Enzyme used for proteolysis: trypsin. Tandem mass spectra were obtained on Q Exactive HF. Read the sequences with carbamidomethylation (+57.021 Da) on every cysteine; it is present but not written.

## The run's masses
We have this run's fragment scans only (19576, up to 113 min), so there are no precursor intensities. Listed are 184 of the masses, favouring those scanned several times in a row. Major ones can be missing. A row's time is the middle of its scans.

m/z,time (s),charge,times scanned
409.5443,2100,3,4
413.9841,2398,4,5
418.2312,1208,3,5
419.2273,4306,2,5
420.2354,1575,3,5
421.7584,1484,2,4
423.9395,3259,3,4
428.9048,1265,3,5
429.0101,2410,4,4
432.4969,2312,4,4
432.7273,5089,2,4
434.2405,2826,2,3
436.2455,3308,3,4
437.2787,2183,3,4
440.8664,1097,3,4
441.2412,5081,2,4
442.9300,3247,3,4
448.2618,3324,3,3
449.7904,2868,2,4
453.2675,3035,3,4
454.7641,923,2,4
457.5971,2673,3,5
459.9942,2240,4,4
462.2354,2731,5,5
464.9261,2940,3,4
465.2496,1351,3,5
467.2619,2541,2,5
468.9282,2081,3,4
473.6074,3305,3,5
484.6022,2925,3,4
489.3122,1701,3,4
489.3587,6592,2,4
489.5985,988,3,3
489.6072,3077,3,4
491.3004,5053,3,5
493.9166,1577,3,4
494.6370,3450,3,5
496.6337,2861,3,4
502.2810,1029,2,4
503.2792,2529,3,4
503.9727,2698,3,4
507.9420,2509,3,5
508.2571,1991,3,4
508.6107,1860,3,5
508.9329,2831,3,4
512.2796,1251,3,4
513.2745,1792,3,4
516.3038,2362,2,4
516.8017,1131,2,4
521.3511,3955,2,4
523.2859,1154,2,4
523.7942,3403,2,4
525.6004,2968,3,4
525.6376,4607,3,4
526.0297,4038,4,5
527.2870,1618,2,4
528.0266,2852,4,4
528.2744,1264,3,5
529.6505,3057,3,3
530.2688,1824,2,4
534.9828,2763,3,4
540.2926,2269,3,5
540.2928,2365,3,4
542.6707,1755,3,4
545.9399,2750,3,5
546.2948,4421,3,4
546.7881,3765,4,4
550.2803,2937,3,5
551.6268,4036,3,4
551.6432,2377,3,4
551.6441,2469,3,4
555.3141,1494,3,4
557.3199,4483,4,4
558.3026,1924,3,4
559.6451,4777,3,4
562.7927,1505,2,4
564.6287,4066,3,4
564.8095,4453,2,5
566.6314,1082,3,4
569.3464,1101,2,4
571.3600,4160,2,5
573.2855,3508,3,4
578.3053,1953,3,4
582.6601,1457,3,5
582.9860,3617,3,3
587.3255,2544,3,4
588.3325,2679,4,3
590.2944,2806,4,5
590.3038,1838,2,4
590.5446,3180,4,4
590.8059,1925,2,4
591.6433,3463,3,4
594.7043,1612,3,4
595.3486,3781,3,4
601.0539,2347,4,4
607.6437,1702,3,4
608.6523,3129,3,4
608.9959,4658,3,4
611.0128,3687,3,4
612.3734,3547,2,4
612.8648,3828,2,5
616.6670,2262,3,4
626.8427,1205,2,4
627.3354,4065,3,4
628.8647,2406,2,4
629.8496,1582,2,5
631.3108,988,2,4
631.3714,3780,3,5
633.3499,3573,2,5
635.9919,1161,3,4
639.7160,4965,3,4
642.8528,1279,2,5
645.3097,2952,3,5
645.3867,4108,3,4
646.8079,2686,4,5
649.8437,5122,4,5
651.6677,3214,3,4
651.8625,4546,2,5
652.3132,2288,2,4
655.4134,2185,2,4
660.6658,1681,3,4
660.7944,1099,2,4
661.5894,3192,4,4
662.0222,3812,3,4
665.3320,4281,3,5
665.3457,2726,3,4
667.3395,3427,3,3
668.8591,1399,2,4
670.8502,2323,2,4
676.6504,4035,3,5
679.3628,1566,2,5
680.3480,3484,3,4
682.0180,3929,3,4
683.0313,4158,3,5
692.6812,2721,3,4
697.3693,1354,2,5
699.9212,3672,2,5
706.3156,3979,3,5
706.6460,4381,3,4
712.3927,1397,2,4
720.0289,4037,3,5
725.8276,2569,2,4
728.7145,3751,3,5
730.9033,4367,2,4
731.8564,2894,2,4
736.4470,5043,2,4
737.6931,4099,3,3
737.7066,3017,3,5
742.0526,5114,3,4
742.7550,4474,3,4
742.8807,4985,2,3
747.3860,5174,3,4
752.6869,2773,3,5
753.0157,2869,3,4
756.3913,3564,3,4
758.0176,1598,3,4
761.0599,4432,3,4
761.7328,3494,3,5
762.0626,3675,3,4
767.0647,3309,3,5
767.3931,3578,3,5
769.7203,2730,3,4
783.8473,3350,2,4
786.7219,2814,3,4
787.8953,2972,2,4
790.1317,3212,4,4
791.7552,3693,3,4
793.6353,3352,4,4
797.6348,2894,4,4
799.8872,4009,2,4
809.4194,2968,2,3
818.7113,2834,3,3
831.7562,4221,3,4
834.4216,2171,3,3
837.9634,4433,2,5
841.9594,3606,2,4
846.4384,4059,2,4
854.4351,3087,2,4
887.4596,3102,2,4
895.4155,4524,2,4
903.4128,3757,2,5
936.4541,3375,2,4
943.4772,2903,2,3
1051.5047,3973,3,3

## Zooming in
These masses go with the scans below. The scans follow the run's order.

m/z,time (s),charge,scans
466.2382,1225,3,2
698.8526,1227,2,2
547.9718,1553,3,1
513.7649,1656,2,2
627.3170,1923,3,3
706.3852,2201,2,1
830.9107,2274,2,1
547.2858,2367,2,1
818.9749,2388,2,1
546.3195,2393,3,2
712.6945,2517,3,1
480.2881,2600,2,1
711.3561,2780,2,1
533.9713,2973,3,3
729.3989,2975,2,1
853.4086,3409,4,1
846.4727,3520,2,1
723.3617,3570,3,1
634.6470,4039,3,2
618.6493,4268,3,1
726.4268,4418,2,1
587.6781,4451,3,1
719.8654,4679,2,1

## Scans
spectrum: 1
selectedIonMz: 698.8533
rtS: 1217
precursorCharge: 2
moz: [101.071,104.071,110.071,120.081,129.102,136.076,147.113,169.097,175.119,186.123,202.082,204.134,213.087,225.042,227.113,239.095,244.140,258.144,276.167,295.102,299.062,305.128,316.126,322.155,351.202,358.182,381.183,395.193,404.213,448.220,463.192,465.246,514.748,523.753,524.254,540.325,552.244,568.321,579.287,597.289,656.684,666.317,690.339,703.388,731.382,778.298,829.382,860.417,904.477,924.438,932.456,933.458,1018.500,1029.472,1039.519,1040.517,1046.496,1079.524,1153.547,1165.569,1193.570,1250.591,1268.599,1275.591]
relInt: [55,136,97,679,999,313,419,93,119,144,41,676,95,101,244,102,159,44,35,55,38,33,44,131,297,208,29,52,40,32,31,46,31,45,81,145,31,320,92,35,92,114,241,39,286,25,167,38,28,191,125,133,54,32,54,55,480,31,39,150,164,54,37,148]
Shortlist:
- SRNPIYSNNFGK [0.99]
What each peak is:
120.08 F immonium
129.10 y1-H2O
136.08 Y immonium
147.11 y1
186.12 y2-H2O
202.08 internal SN
204.13 y2
227.11 b2-NH3
244.14 b2
316.13 internal SNN
351.20 y3
358.18 b3
448.22 y4-NH3
463.19 internal SNNF
465.25 y4
514.75 b9-H2O^2
523.75 b9^2
540.33 a5
568.32 b5
579.29 y5
597.29 b10^2
666.32 y6
690.34 parent-NH3^2
703.39 a6
731.38 b6
829.38 y7
932.46 b8
933.46 b8 M+1
1018.50 a9
1029.47 b9-NH3
1039.52 y9
1040.52 y9 M+1
1046.50 b9
1165.57 a10
1193.57 b10
1250.59 b11

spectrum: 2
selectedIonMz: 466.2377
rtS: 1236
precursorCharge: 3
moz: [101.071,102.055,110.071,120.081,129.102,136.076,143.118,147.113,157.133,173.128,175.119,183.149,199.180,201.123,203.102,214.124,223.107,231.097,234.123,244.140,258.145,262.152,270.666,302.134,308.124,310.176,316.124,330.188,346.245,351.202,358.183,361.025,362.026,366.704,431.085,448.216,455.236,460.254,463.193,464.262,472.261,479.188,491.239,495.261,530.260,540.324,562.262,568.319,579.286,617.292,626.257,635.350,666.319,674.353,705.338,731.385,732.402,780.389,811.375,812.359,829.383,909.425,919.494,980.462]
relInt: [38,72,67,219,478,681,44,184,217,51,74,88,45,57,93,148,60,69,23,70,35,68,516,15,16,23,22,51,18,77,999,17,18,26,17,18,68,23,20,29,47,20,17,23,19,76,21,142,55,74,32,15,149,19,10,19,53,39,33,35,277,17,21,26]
The same neutral mass as scan 1, in a different charge state and at about the same time. Recurring here: that scan's b3, b5, b6, y1, y3, y5, y6 and y7.
Shortlist:
- SRNPIYSNNFGK [0.99]
What each peak is:
120.08 F immonium
129.10 y1-H2O
136.08 Y immonium
147.11 y1
244.14 b2
316.12 internal SNN
330.19 a3
351.20 y3
358.18 b3
448.22 y4-NH3
455.24 b4
463.19 internal SNNF
479.19 internal YSNN
540.32 a5
562.26 y5-NH3
568.32 b5
579.29 y5
666.32 y6
731.39 b6
811.38 y7-H2O
812.36 y7-NH3
829.38 y7

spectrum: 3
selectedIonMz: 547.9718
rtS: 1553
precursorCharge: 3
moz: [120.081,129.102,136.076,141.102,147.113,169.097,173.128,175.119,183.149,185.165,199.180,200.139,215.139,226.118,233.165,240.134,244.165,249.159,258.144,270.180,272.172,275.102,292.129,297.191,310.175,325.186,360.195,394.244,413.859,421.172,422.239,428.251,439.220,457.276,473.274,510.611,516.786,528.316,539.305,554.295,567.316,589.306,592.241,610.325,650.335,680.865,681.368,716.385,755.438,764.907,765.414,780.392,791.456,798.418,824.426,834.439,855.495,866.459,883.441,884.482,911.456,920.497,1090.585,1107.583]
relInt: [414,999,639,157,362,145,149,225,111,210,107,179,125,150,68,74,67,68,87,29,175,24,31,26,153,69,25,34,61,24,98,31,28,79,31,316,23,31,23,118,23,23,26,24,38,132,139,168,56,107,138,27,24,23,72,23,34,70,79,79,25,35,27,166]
Shortlist:
- IPAGPVPEKWKEYK [0.99]
What each peak is:
129.10 y1-H2O
136.08 Y immonium
147.11 y1
183.15 a2
226.12 internal PAG
310.18 y2
325.19 internal AGPV
422.24 internal PAGPV
439.22 y3
554.30 y8^2
567.32 y4
680.87 y11^2
681.37 y11^2 M+1
716.39 y12^2
764.91 y13^2
765.41 y13^2 M+1
798.42 internal PEKWKE
1107.58 y8

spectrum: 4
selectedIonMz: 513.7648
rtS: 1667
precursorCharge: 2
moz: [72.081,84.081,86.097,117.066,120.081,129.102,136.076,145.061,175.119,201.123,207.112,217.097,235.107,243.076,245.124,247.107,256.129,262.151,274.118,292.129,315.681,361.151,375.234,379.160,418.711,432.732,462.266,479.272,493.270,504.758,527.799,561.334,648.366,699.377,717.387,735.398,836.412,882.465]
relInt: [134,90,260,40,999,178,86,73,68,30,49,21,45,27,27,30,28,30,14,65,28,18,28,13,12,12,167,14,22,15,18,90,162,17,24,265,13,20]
Shortlist:
- SGFSSVSLSR [0.99]
What each peak is:
72.08 V immonium
86.10 L/I immonium
117.07 a2
120.08 F immonium
145.06 b2
175.12 y1
201.12 internal SL
207.11 internal FS-CO
217.10 internal FS-H2O
235.11 internal FS
245.12 y2-NH3
262.15 y2
274.12 b3-H2O
292.13 b3
315.68 y6-H2O^2
361.15 b4-H2O
375.23 y3
379.16 b4
432.73 y8-H2O^2
462.27 y4
504.76 parent-H2O^2
561.33 y5
648.37 y6
717.39 y7-H2O
735.40 y7
882.47 y8

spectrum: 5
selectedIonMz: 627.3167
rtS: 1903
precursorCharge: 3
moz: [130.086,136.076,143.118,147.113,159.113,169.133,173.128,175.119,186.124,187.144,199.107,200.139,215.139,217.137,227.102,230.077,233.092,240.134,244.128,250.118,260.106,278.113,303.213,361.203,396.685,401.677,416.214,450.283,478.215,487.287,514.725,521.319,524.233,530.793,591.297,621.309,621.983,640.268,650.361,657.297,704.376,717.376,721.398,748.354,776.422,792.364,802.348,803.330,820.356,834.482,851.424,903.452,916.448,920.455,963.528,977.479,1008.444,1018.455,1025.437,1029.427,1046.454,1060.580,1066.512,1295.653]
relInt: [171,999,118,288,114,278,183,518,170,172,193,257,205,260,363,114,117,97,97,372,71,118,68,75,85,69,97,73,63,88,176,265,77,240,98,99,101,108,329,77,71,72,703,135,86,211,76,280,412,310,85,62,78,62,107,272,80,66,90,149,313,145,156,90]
Shortlist:
- QADREGYPEIAEAFKR [0.99]
What each peak is:
136.08 Y immonium
175.12 y1
199.11 internal PE-CO
227.10 internal PE
303.21 y2
361.20 y6^2
401.68 b7-H2O^2
450.28 y3
514.73 b9-H2O^2
521.32 y4
530.79 y9^2
621.31 parent-H2O^3
640.27 b6-NH3
650.36 y5
657.30 b6
704.38 y6-NH3
721.40 y6
792.36 a7
802.35 b7-H2O
803.33 b7-NH3
820.36 b7
834.48 y7
963.53 y8
1018.46 a9
1029.43 b9-NH3
1046.45 b9
1060.58 y9

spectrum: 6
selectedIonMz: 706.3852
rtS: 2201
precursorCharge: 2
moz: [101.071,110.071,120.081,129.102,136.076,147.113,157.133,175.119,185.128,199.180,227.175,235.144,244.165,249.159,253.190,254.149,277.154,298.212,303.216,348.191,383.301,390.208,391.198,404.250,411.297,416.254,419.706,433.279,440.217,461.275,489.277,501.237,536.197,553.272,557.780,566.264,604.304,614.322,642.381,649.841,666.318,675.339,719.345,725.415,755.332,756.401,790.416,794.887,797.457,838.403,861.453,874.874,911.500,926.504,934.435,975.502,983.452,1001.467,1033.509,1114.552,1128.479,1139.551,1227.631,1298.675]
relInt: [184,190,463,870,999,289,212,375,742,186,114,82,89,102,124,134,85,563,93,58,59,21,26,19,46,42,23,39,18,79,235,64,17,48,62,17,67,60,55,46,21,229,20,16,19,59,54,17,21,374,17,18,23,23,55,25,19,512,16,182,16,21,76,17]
Shortlist:
- IALLYYADGEKR [0.99]
What each peak is:
136.08 Y immonium
157.13 a2
175.12 y1
185.13 b2
199.18 internal LL-CO
227.18 internal LL
249.16 internal LY-CO
277.15 internal LY
298.21 b3
303.22 y2
383.30 a4
411.30 b4
419.71 y7^2
440.22 internal LYY
461.28 internal ALLY
489.28 y4
501.24 y8^2
557.78 y9^2
604.30 y5
614.32 y10^2
649.84 y11^2
675.34 y6
838.40 y7
983.45 y8-H2O
1001.47 y8
1114.55 y9
1227.63 y10
1298.68 y11

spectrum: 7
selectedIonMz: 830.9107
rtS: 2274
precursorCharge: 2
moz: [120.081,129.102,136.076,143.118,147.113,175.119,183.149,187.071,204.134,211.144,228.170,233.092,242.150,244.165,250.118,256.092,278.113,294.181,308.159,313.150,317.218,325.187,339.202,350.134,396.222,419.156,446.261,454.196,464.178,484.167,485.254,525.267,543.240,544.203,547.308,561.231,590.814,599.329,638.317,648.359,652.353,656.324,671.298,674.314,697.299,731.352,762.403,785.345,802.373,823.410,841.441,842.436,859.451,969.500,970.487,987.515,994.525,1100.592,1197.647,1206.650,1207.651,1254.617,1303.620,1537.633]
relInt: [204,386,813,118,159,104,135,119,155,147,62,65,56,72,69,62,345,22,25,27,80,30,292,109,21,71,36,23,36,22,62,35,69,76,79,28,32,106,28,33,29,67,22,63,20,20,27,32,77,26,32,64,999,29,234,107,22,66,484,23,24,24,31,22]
Shortlist: no confident match

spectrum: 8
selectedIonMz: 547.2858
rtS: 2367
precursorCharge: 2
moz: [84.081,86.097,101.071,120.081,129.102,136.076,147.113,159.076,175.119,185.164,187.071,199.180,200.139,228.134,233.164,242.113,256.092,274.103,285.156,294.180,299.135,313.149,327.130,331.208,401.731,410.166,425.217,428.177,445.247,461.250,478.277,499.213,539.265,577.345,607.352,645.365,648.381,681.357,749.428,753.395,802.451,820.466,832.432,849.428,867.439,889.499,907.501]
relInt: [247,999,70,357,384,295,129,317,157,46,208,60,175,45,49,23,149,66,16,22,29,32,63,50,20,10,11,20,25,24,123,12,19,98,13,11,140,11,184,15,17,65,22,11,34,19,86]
Shortlist:
- DASATAVFGVR [0.99]
What each peak is:
120.08 F immonium
159.08 a2
175.12 y1
187.07 b2
256.09 b3-H2O
274.10 b3
327.13 b4-H2O
331.21 y3
401.73 y8-H2O^2
428.18 b5-H2O
445.25 y9-H2O^2
461.25 y4-NH3
478.28 y4
499.21 b6-H2O
577.35 y5
648.38 y6
749.43 y7
802.45 y8-H2O
820.47 y8
907.50 y9

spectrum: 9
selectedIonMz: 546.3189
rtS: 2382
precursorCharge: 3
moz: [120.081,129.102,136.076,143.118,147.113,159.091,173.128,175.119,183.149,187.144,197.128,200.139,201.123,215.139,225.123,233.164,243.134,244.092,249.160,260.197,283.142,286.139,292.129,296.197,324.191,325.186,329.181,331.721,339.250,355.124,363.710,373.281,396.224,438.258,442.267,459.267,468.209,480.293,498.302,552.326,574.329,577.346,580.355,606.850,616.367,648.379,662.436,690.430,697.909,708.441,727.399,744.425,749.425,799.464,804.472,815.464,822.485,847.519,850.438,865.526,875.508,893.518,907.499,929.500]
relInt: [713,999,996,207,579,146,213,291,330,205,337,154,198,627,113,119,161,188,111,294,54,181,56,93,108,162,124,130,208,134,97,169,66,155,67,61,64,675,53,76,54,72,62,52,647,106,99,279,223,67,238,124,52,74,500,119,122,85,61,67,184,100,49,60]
Shortlist:
- ELVRPINAQAGDLLK [0.99]
What each peak is:
129.10 y1-H2O
147.11 y1
187.14 y3^2
215.14 a2
225.12 b2-H2O
243.13 b2
244.09 internal AGD
260.20 y2
286.14 internal GDL
324.19 b3-H2O
325.19 internal PIN
363.71 y7-H2O^2
373.28 y3
396.22 internal PINA
438.26 b8-H2O^2
480.29 b4-H2O
498.30 b4
577.35 b5-H2O
616.37 y6
648.38 y12^2
690.43 b6-H2O
697.91 y13^2
708.44 b6
727.40 y7-NH3
744.43 y7
804.47 b7-H2O
815.46 y8
822.49 b7
865.53 a8
875.51 b8-H2O
893.52 b8
929.50 y9

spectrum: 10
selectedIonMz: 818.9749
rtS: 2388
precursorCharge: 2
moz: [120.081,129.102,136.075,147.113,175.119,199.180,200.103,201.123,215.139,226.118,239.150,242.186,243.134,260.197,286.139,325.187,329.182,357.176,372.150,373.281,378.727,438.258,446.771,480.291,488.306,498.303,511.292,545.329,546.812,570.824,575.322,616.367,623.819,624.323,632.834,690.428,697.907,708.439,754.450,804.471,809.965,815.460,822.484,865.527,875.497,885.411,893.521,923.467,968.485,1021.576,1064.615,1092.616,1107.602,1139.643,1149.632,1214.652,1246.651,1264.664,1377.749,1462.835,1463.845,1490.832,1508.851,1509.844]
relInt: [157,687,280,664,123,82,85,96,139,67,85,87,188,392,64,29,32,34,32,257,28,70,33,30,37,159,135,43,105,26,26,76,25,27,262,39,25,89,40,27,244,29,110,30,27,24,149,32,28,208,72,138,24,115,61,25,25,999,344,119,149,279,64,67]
The same neutral mass as scan 9, at another charge and at about the same time. Recurring here: scan 9's b7, b8, y1, y2, y3, y6, y8 and y13^2.
Shortlist:
- ELVRPINAQAGDLLK [0.99]
What each peak is:
129.10 y1-H2O
147.11 y1
200.10 internal AQ
215.14 a2
242.19 y2-H2O
243.13 b2
260.20 y2
286.14 internal GDL
325.19 internal PIN
357.18 internal AGDL
372.15 internal QAGD
373.28 y3
438.26 b8-H2O^2
480.29 b4-H2O
488.31 y4
498.30 b4
511.29 b9^2
545.33 y5
546.81 b10^2
575.32 b11^2
616.37 y6
624.32 b12-NH3^2
632.83 b12^2
690.43 b6-H2O
697.91 y13^2
708.44 b6
754.45 y14^2
804.47 b7-H2O
809.97 parent-H2O^2
815.46 y8
822.48 b7
865.53 a8
893.52 b8
1021.58 b9
1064.62 a10
1092.62 b10
1139.64 y11
1149.63 b11
1246.65 b12-H2O
1264.66 b12
1377.75 b13
1462.84 a14
1463.85 a14 M+1
1490.83 b14

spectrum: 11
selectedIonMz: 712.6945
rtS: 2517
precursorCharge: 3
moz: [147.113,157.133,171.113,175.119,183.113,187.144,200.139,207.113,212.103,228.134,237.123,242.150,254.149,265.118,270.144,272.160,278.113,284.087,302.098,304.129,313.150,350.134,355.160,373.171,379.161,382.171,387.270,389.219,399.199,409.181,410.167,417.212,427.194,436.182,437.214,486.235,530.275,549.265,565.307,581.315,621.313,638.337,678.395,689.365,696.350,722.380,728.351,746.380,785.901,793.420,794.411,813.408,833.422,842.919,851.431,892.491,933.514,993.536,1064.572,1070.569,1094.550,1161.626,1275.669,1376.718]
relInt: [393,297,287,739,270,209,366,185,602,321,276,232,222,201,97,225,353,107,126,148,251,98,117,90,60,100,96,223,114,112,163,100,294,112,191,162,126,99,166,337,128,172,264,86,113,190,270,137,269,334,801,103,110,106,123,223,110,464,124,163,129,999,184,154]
Shortlist:
- IGTYNPNTNPATVDLKFDR [0.75]
What each peak is:
171.11 b2
175.12 y1
212.10 internal NP
237.12 internal TY-CO
254.15 b3-H2O
265.12 internal TY
270.14 internal PAT
272.16 b3
278.11 internal YN
313.15 internal PNT
379.16 internal TYN
417.21 b4-H2O
427.19 internal NPNT
436.18 internal GTYN
437.21 y3
549.27 b5
565.31 y4
581.32 y10^2
638.34 y11^2
678.40 y5
785.90 y14-NH3^2
793.42 y6
794.41 y14^2
842.92 y15-NH3^2
851.43 y15^2
892.49 y7
993.54 y8
1064.57 y9
1161.63 y10
1275.67 y11
1376.72 y12

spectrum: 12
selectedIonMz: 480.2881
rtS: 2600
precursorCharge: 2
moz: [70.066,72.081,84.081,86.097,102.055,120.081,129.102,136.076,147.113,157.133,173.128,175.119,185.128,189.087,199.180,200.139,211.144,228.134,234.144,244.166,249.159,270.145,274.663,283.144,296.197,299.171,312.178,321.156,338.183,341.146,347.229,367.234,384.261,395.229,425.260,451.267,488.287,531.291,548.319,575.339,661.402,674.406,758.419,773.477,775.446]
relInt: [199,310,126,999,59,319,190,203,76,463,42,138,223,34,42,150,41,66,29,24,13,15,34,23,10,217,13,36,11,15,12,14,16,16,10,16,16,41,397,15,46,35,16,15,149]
Shortlist:
- ALNIPLYR [0.99]
What each peak is:
70.07 P immonium
86.10 L/I immonium
136.08 Y immonium
157.13 a2
175.12 y1
185.13 b2
200.14 internal LN-CO
211.14 internal IP
228.13 internal LN
274.66 y4^2
299.17 b3
321.16 y2-NH3
338.18 y2
395.23 b4-NH3
451.27 y3
531.29 y4-NH3
548.32 y4
661.40 y5
758.42 y6-NH3
775.45 y6

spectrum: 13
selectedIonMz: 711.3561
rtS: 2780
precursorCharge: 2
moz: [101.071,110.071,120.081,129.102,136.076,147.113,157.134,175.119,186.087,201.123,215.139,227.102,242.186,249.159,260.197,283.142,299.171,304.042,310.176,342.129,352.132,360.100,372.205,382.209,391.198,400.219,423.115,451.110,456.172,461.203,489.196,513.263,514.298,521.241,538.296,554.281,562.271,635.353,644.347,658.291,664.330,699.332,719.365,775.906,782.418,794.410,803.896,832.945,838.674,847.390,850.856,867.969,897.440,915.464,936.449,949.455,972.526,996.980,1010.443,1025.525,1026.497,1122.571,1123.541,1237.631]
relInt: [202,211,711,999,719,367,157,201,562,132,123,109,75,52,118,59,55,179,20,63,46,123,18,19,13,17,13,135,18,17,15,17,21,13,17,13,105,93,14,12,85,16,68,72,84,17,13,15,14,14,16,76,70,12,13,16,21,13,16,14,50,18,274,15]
Shortlist:
- GQIPEDFPYTVR [0.99]
What each peak is:
101.07 Q immonium
120.08 F immonium
136.08 Y immonium
175.12 y1
186.09 b2
201.12 internal TV
227.10 internal PE
299.17 b3
342.13 internal PED
489.20 internal PEDF
538.30 y4
562.27 y9^2
635.35 y5
782.42 y6
897.44 y7
1026.50 y8
1123.54 y9

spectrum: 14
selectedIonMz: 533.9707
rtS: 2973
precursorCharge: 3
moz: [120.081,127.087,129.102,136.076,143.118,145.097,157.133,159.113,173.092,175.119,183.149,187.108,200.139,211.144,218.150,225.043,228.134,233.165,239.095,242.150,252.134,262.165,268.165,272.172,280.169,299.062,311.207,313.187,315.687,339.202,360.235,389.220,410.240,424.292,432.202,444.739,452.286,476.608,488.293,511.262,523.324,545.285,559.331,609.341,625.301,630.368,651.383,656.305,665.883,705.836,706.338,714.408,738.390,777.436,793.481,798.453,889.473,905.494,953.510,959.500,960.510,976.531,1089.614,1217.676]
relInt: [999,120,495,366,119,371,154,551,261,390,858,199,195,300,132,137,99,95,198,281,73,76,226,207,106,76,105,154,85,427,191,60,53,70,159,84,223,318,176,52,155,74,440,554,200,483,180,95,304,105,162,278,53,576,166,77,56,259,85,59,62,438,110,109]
Shortlist:
- ATPLGAIAQFAAQGKR [0.99]
What each peak is:
120.08 F immonium
145.10 a2
173.09 b2
175.12 y1
183.15 internal PL-CO
211.14 internal PL
242.15 a3
252.13 b3-H2O
268.17 internal PLG
280.17 y5^2
313.19 internal IAQ
315.69 y6^2
339.20 internal PLGA
360.24 y3
389.22 y7^2
444.74 y8-NH3^2
452.29 internal PLGAI
476.61 y14^3
488.29 y4
523.32 internal PLGAIA
559.33 y5
609.34 y12^2
630.37 y6
665.88 y13^2
714.41 y14^2
777.44 y7
905.49 y8
953.51 b10-NH3
959.50 y9-NH3
960.51 y9-NH3 M+1
976.53 y9
1089.61 y10
1217.68 y12

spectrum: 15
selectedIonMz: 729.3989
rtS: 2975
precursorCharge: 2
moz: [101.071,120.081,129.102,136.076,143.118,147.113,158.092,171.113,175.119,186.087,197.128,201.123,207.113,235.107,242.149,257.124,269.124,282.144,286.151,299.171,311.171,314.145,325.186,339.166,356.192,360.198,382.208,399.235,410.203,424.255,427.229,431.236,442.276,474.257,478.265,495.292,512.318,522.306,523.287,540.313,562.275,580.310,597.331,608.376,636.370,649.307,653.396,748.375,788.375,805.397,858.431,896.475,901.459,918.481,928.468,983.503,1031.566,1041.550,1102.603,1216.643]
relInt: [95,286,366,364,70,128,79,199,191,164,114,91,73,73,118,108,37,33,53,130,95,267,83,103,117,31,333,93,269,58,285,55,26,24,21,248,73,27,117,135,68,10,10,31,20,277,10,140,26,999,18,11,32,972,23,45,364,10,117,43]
Shortlist:
- LGANAILGVSLACAQ [0.99]
What each peak is:
101.07 Q immonium
143.12 a2
158.09 internal AN-CO
171.11 b2
186.09 internal AN
201.12 internal SL
242.15 b3
299.17 internal NAI
339.17 b4-NH3
356.19 b4
399.24 a5
410.20 b5-NH3
427.23 b5
522.31 b6-H2O
523.29 b6-NH3
540.31 b6
562.28 y5
636.37 b7-NH3
649.31 y6
653.40 b7
748.38 y7
788.38 y8-NH3
805.40 y8
901.46 y9-NH3
918.48 y9
1031.57 y10
1102.60 y11
1216.64 y12

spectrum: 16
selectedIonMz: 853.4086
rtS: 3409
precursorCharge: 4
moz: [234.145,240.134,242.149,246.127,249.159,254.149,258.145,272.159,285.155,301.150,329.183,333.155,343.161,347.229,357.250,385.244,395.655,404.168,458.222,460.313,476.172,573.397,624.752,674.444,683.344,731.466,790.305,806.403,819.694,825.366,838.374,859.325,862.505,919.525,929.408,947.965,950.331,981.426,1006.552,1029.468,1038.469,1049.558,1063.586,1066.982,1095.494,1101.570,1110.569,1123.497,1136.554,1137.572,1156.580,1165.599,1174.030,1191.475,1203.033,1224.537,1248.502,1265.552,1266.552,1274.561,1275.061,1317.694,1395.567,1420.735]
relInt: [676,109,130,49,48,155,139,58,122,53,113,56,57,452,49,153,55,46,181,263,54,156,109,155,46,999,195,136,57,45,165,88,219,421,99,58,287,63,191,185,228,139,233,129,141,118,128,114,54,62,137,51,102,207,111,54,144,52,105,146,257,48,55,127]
Shortlist:
- KEAEGCDCLQGFQITHSLGGGTGSGMGTLLISK via the M+1 peak [0.55]
- KEAEGCDCLQGFQ[Deamidated]ITHSLGGGTGSGMGTLLISK [0.25]
The 1 Da shift has two readings: isotope or deamidation.
What each peak is, taking the likeliest candidate:
234.15 y2
240.13 b2-H2O
242.15 internal LQ
254.15 internal GTL-H2O
258.15 b2
272.16 internal GTL
285.16 internal LGGG
329.18 b3
333.16 internal QGF
347.23 y3
385.24 internal GTLL
395.66 b7^2
458.22 b4
460.31 y4
573.40 y5
624.75 b11^2
674.44 y6
731.47 y7
790.31 b7
862.51 y8
919.53 y9
950.33 b8
981.43 b17^2
1006.55 y10
1063.59 y11
1101.57 y23-NH3^2
1123.50 b21^2
1165.60 y24-NH3^2
1174.03 b22^2
1191.48 b10
1248.50 b11
1265.55 b25-H2O^2
1274.56 b25^2
1275.06 b25^2 M+1
1395.57 b12

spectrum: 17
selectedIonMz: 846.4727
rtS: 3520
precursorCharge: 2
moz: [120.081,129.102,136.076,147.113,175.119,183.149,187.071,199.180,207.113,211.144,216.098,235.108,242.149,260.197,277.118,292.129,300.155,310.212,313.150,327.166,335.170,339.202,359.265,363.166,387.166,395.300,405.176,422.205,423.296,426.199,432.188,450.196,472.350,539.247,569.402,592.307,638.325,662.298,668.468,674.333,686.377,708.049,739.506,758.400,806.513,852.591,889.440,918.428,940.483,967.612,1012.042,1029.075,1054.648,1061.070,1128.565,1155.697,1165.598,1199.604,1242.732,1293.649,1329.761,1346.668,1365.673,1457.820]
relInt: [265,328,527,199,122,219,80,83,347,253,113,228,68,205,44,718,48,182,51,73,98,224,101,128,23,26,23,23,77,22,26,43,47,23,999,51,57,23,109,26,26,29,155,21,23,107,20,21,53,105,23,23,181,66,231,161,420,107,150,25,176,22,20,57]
Shortlist:
- AYGASSTSDLAVPLVLK [0.90]
What each peak is:
129.10 y1-H2O
136.08 Y immonium
147.11 y1
183.15 internal PL-CO
207.11 a2
211.14 internal PL
216.10 internal GAS
235.11 b2
260.20 y2
292.13 b3
300.16 internal DLA
310.21 internal VPL
335.17 a4
359.27 y3
363.17 b4
422.21 a5
423.30 internal PLVL
432.19 b5-H2O
450.20 b5
472.35 y4
569.40 y5
668.47 y6
739.51 y7
852.59 y8
967.61 y9
1054.65 y10
1155.70 y11
1242.73 y12
1329.76 y13
1457.82 y15

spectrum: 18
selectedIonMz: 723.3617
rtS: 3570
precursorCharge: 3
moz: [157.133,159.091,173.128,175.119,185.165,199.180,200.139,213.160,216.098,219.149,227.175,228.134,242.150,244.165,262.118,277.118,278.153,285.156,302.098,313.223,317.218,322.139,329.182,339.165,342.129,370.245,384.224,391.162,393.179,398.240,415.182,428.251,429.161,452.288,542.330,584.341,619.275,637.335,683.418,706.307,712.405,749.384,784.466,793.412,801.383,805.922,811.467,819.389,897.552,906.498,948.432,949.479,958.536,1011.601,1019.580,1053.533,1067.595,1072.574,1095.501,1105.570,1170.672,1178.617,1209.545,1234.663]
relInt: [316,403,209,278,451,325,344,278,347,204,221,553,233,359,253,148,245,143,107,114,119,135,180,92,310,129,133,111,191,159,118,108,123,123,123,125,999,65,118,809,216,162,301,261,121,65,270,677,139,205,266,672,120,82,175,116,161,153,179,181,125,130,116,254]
Shortlist:
- VKENIQVFNFELSPEDMK via the M+1 peak [0.99]
What each peak is:
278.15 y2
342.13 internal PED
391.16 internal NFE
393.18 y3
429.16 internal SPED
584.34 b5
619.28 y5
706.31 y6
712.41 b6
801.38 y7-H2O
811.47 b7
819.39 y7
948.43 y8
958.54 b8
1072.57 b9
1095.50 y9
1209.55 y10

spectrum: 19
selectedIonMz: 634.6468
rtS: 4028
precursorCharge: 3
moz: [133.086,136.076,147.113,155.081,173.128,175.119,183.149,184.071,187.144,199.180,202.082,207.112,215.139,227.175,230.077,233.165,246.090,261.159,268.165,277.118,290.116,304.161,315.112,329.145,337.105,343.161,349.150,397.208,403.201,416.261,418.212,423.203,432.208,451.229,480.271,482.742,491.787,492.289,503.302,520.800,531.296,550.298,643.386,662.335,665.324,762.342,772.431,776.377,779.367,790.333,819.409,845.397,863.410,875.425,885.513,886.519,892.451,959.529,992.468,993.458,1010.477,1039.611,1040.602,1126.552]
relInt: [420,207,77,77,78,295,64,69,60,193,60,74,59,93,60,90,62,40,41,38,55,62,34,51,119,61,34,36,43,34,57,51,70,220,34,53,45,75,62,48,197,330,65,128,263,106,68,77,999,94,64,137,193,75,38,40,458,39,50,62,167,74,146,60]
Shortlist:
- KAMSIMNSFVNDLFER [0.99]
What each peak is:
175.12 y1
290.12 internal AMS
304.16 y2
329.15 internal VND
343.16 internal NDL
349.15 internal NSF
403.20 internal AMSI
418.21 b4
423.20 b8-H2O^2
432.21 b8^2
451.23 y3
503.30 a5
531.30 b5
662.34 b6
776.38 b7
845.40 b8-H2O
863.41 b8
875.43 y7-NH3
892.45 y7
992.47 b9-H2O
993.46 b9-NH3
1010.48 b9
1126.55 y9

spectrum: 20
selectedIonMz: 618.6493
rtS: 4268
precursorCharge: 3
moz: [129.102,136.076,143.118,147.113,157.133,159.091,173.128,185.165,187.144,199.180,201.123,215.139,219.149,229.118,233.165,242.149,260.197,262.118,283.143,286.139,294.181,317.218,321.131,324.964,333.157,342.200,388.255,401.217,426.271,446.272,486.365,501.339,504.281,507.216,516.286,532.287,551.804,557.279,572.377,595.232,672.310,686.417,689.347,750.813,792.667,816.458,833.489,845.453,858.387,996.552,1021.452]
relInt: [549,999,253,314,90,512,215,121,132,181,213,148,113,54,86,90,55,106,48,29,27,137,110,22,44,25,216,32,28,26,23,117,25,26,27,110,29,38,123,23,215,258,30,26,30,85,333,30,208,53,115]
Shortlist:
- KAGNWDWYFNALAGIK [0.99]
What each peak is:
129.10 y1-H2O
136.08 Y immonium
147.11 y1
159.09 W immonium
242.15 internal LAG
260.20 y2
262.12 internal FN
317.22 y3
333.16 internal FNA
388.26 y4
501.34 y5
557.28 b5
572.38 y6
672.31 b6
686.42 y7
816.46 y8-NH3
833.49 y8
858.39 b7
996.55 y9
1021.45 b8

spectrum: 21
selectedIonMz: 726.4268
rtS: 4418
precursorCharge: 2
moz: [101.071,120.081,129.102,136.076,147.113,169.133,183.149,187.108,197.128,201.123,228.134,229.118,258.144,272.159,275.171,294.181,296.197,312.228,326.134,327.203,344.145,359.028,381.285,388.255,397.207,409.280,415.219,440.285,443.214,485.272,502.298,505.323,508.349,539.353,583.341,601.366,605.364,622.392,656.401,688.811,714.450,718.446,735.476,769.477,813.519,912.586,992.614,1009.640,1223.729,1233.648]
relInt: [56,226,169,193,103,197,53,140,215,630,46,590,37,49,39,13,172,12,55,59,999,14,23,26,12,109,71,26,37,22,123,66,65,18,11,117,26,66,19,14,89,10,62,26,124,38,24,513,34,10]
Shortlist:
- DLDVPVVIVNLQK [0.99]
What each peak is:
101.07 Q immonium
129.10 y1-H2O
147.11 y1
169.13 internal VP-CO
197.13 internal VP
201.12 a2
228.13 internal NL
229.12 b2
258.14 y2-NH3
275.17 y2
296.20 internal VPV
312.23 internal VVI
326.13 b3-H2O
327.20 internal IVN
344.15 b3
388.26 y3
409.28 internal PVVI
415.22 a4
440.29 internal IVNL
443.21 b4
485.27 y4-NH3
502.30 y4
505.32 y9^2
508.35 internal PVVIV
601.37 y5
622.39 internal PVVIVN
714.45 y6
813.52 y7
912.59 y8
992.61 y9-NH3
1009.64 y9
1223.73 y11

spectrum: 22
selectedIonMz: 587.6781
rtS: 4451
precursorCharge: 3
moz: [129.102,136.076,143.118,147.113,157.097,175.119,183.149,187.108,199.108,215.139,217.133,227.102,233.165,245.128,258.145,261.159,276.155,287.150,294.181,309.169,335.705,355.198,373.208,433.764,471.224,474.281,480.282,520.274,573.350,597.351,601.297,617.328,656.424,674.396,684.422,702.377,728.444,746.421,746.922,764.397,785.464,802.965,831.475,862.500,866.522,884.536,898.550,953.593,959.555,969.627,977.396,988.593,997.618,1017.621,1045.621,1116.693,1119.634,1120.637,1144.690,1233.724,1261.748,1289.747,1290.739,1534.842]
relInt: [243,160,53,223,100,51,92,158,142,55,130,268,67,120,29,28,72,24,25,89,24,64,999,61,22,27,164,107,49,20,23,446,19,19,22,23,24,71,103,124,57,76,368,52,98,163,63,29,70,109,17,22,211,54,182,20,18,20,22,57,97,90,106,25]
Shortlist:
- VGLFRPITLFPFPEK [0.99]
What each peak is:
129.10 a2
147.11 y1
157.10 b2
187.11 y3^2
199.11 internal PE-CO
215.14 internal IT
217.13 internal FP-CO
227.10 internal PE
233.17 internal LF-CO
245.13 internal FP
258.15 y2-H2O
261.16 internal LF
276.16 y2
309.17 y5^2
335.71 b6^2
355.20 y3-H2O
373.21 y3
433.76 b8-H2O^2
471.22 internal PFPE
474.28 internal GLFR
520.27 y4
573.35 b5
617.33 y5
746.42 y12^2
746.92 y12^2 M+1
764.40 y6
802.97 y13^2
831.48 y14^2
866.52 b8-H2O
884.54 b8
969.63 a9
997.62 b9
1116.69 a10
1144.69 b10

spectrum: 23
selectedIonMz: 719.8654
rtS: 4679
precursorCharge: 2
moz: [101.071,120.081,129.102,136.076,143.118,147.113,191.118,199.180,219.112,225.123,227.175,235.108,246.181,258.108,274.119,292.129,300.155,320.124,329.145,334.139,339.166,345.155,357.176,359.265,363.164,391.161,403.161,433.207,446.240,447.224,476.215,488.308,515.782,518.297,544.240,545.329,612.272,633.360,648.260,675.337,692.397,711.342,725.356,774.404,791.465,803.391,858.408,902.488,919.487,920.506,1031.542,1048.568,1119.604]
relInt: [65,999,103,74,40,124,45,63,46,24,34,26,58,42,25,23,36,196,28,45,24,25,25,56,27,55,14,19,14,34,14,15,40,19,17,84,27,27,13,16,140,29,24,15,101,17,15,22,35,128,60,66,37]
Shortlist:
- GDFAQEVFGELVK [0.99]
What each peak is:
101.07 Q immonium
120.08 F immonium
129.10 y1-H2O
147.11 y1
191.12 internal FA-CO
219.11 internal FA
246.18 y2
258.11 internal QE
292.13 a3
300.16 internal GEL
320.12 b3
329.15 internal AQE
334.14 internal DFA
339.17 internal QEV-H2O
357.18 internal QEV
359.27 y3
363.16 a4
391.16 b4
433.21 internal EVFG
447.22 internal FGEL
476.22 internal FAQE
488.31 y4
515.78 y9-H2O^2
545.33 y5
648.26 b6
692.40 y6
791.47 y7
920.51 y8
1031.54 y9-NH3
1048.57 y9
1119.60 y10

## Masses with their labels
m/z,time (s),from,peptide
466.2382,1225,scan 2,SRNPIYSNNFGK
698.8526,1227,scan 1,SRNPIYSNNFGK
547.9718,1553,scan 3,IPAGPVPEKWKEYK
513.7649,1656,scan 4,SGFSSVSLSR
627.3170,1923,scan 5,QADREGYPEIAEAFKR
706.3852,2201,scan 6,IALLYYADGEKR
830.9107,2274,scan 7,unknown
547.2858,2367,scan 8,DASATAVFGVR
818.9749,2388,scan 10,ELVRPINAQAGDLLK
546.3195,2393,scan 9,ELVRPINAQAGDLLK
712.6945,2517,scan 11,IGTYNPNTNPATVDLKFDR (uncertain)
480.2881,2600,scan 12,ALNIPLYR
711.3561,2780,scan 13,GQIPEDFPYTVR
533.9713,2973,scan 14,ATPLGAIAQFAAQGKR
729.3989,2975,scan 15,LGANAILGVSLACAQ
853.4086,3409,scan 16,KEAEGCDCLQGFQITHSLGGGTGSGMGTLLISK via the M+1 peak (uncertain)
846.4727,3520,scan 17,AYGASSTSDLAVPLVLK
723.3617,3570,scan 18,VKENIQVFNFELSPEDMK via the M+1 peak
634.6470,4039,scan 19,KAMSIMNSFVNDLFER
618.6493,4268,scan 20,KAGNWDWYFNALAGIK
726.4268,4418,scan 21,DLDVPVVIVNLQK
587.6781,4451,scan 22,VGLFRPITLFPFPEK
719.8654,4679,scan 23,GDFAQEVFGELVK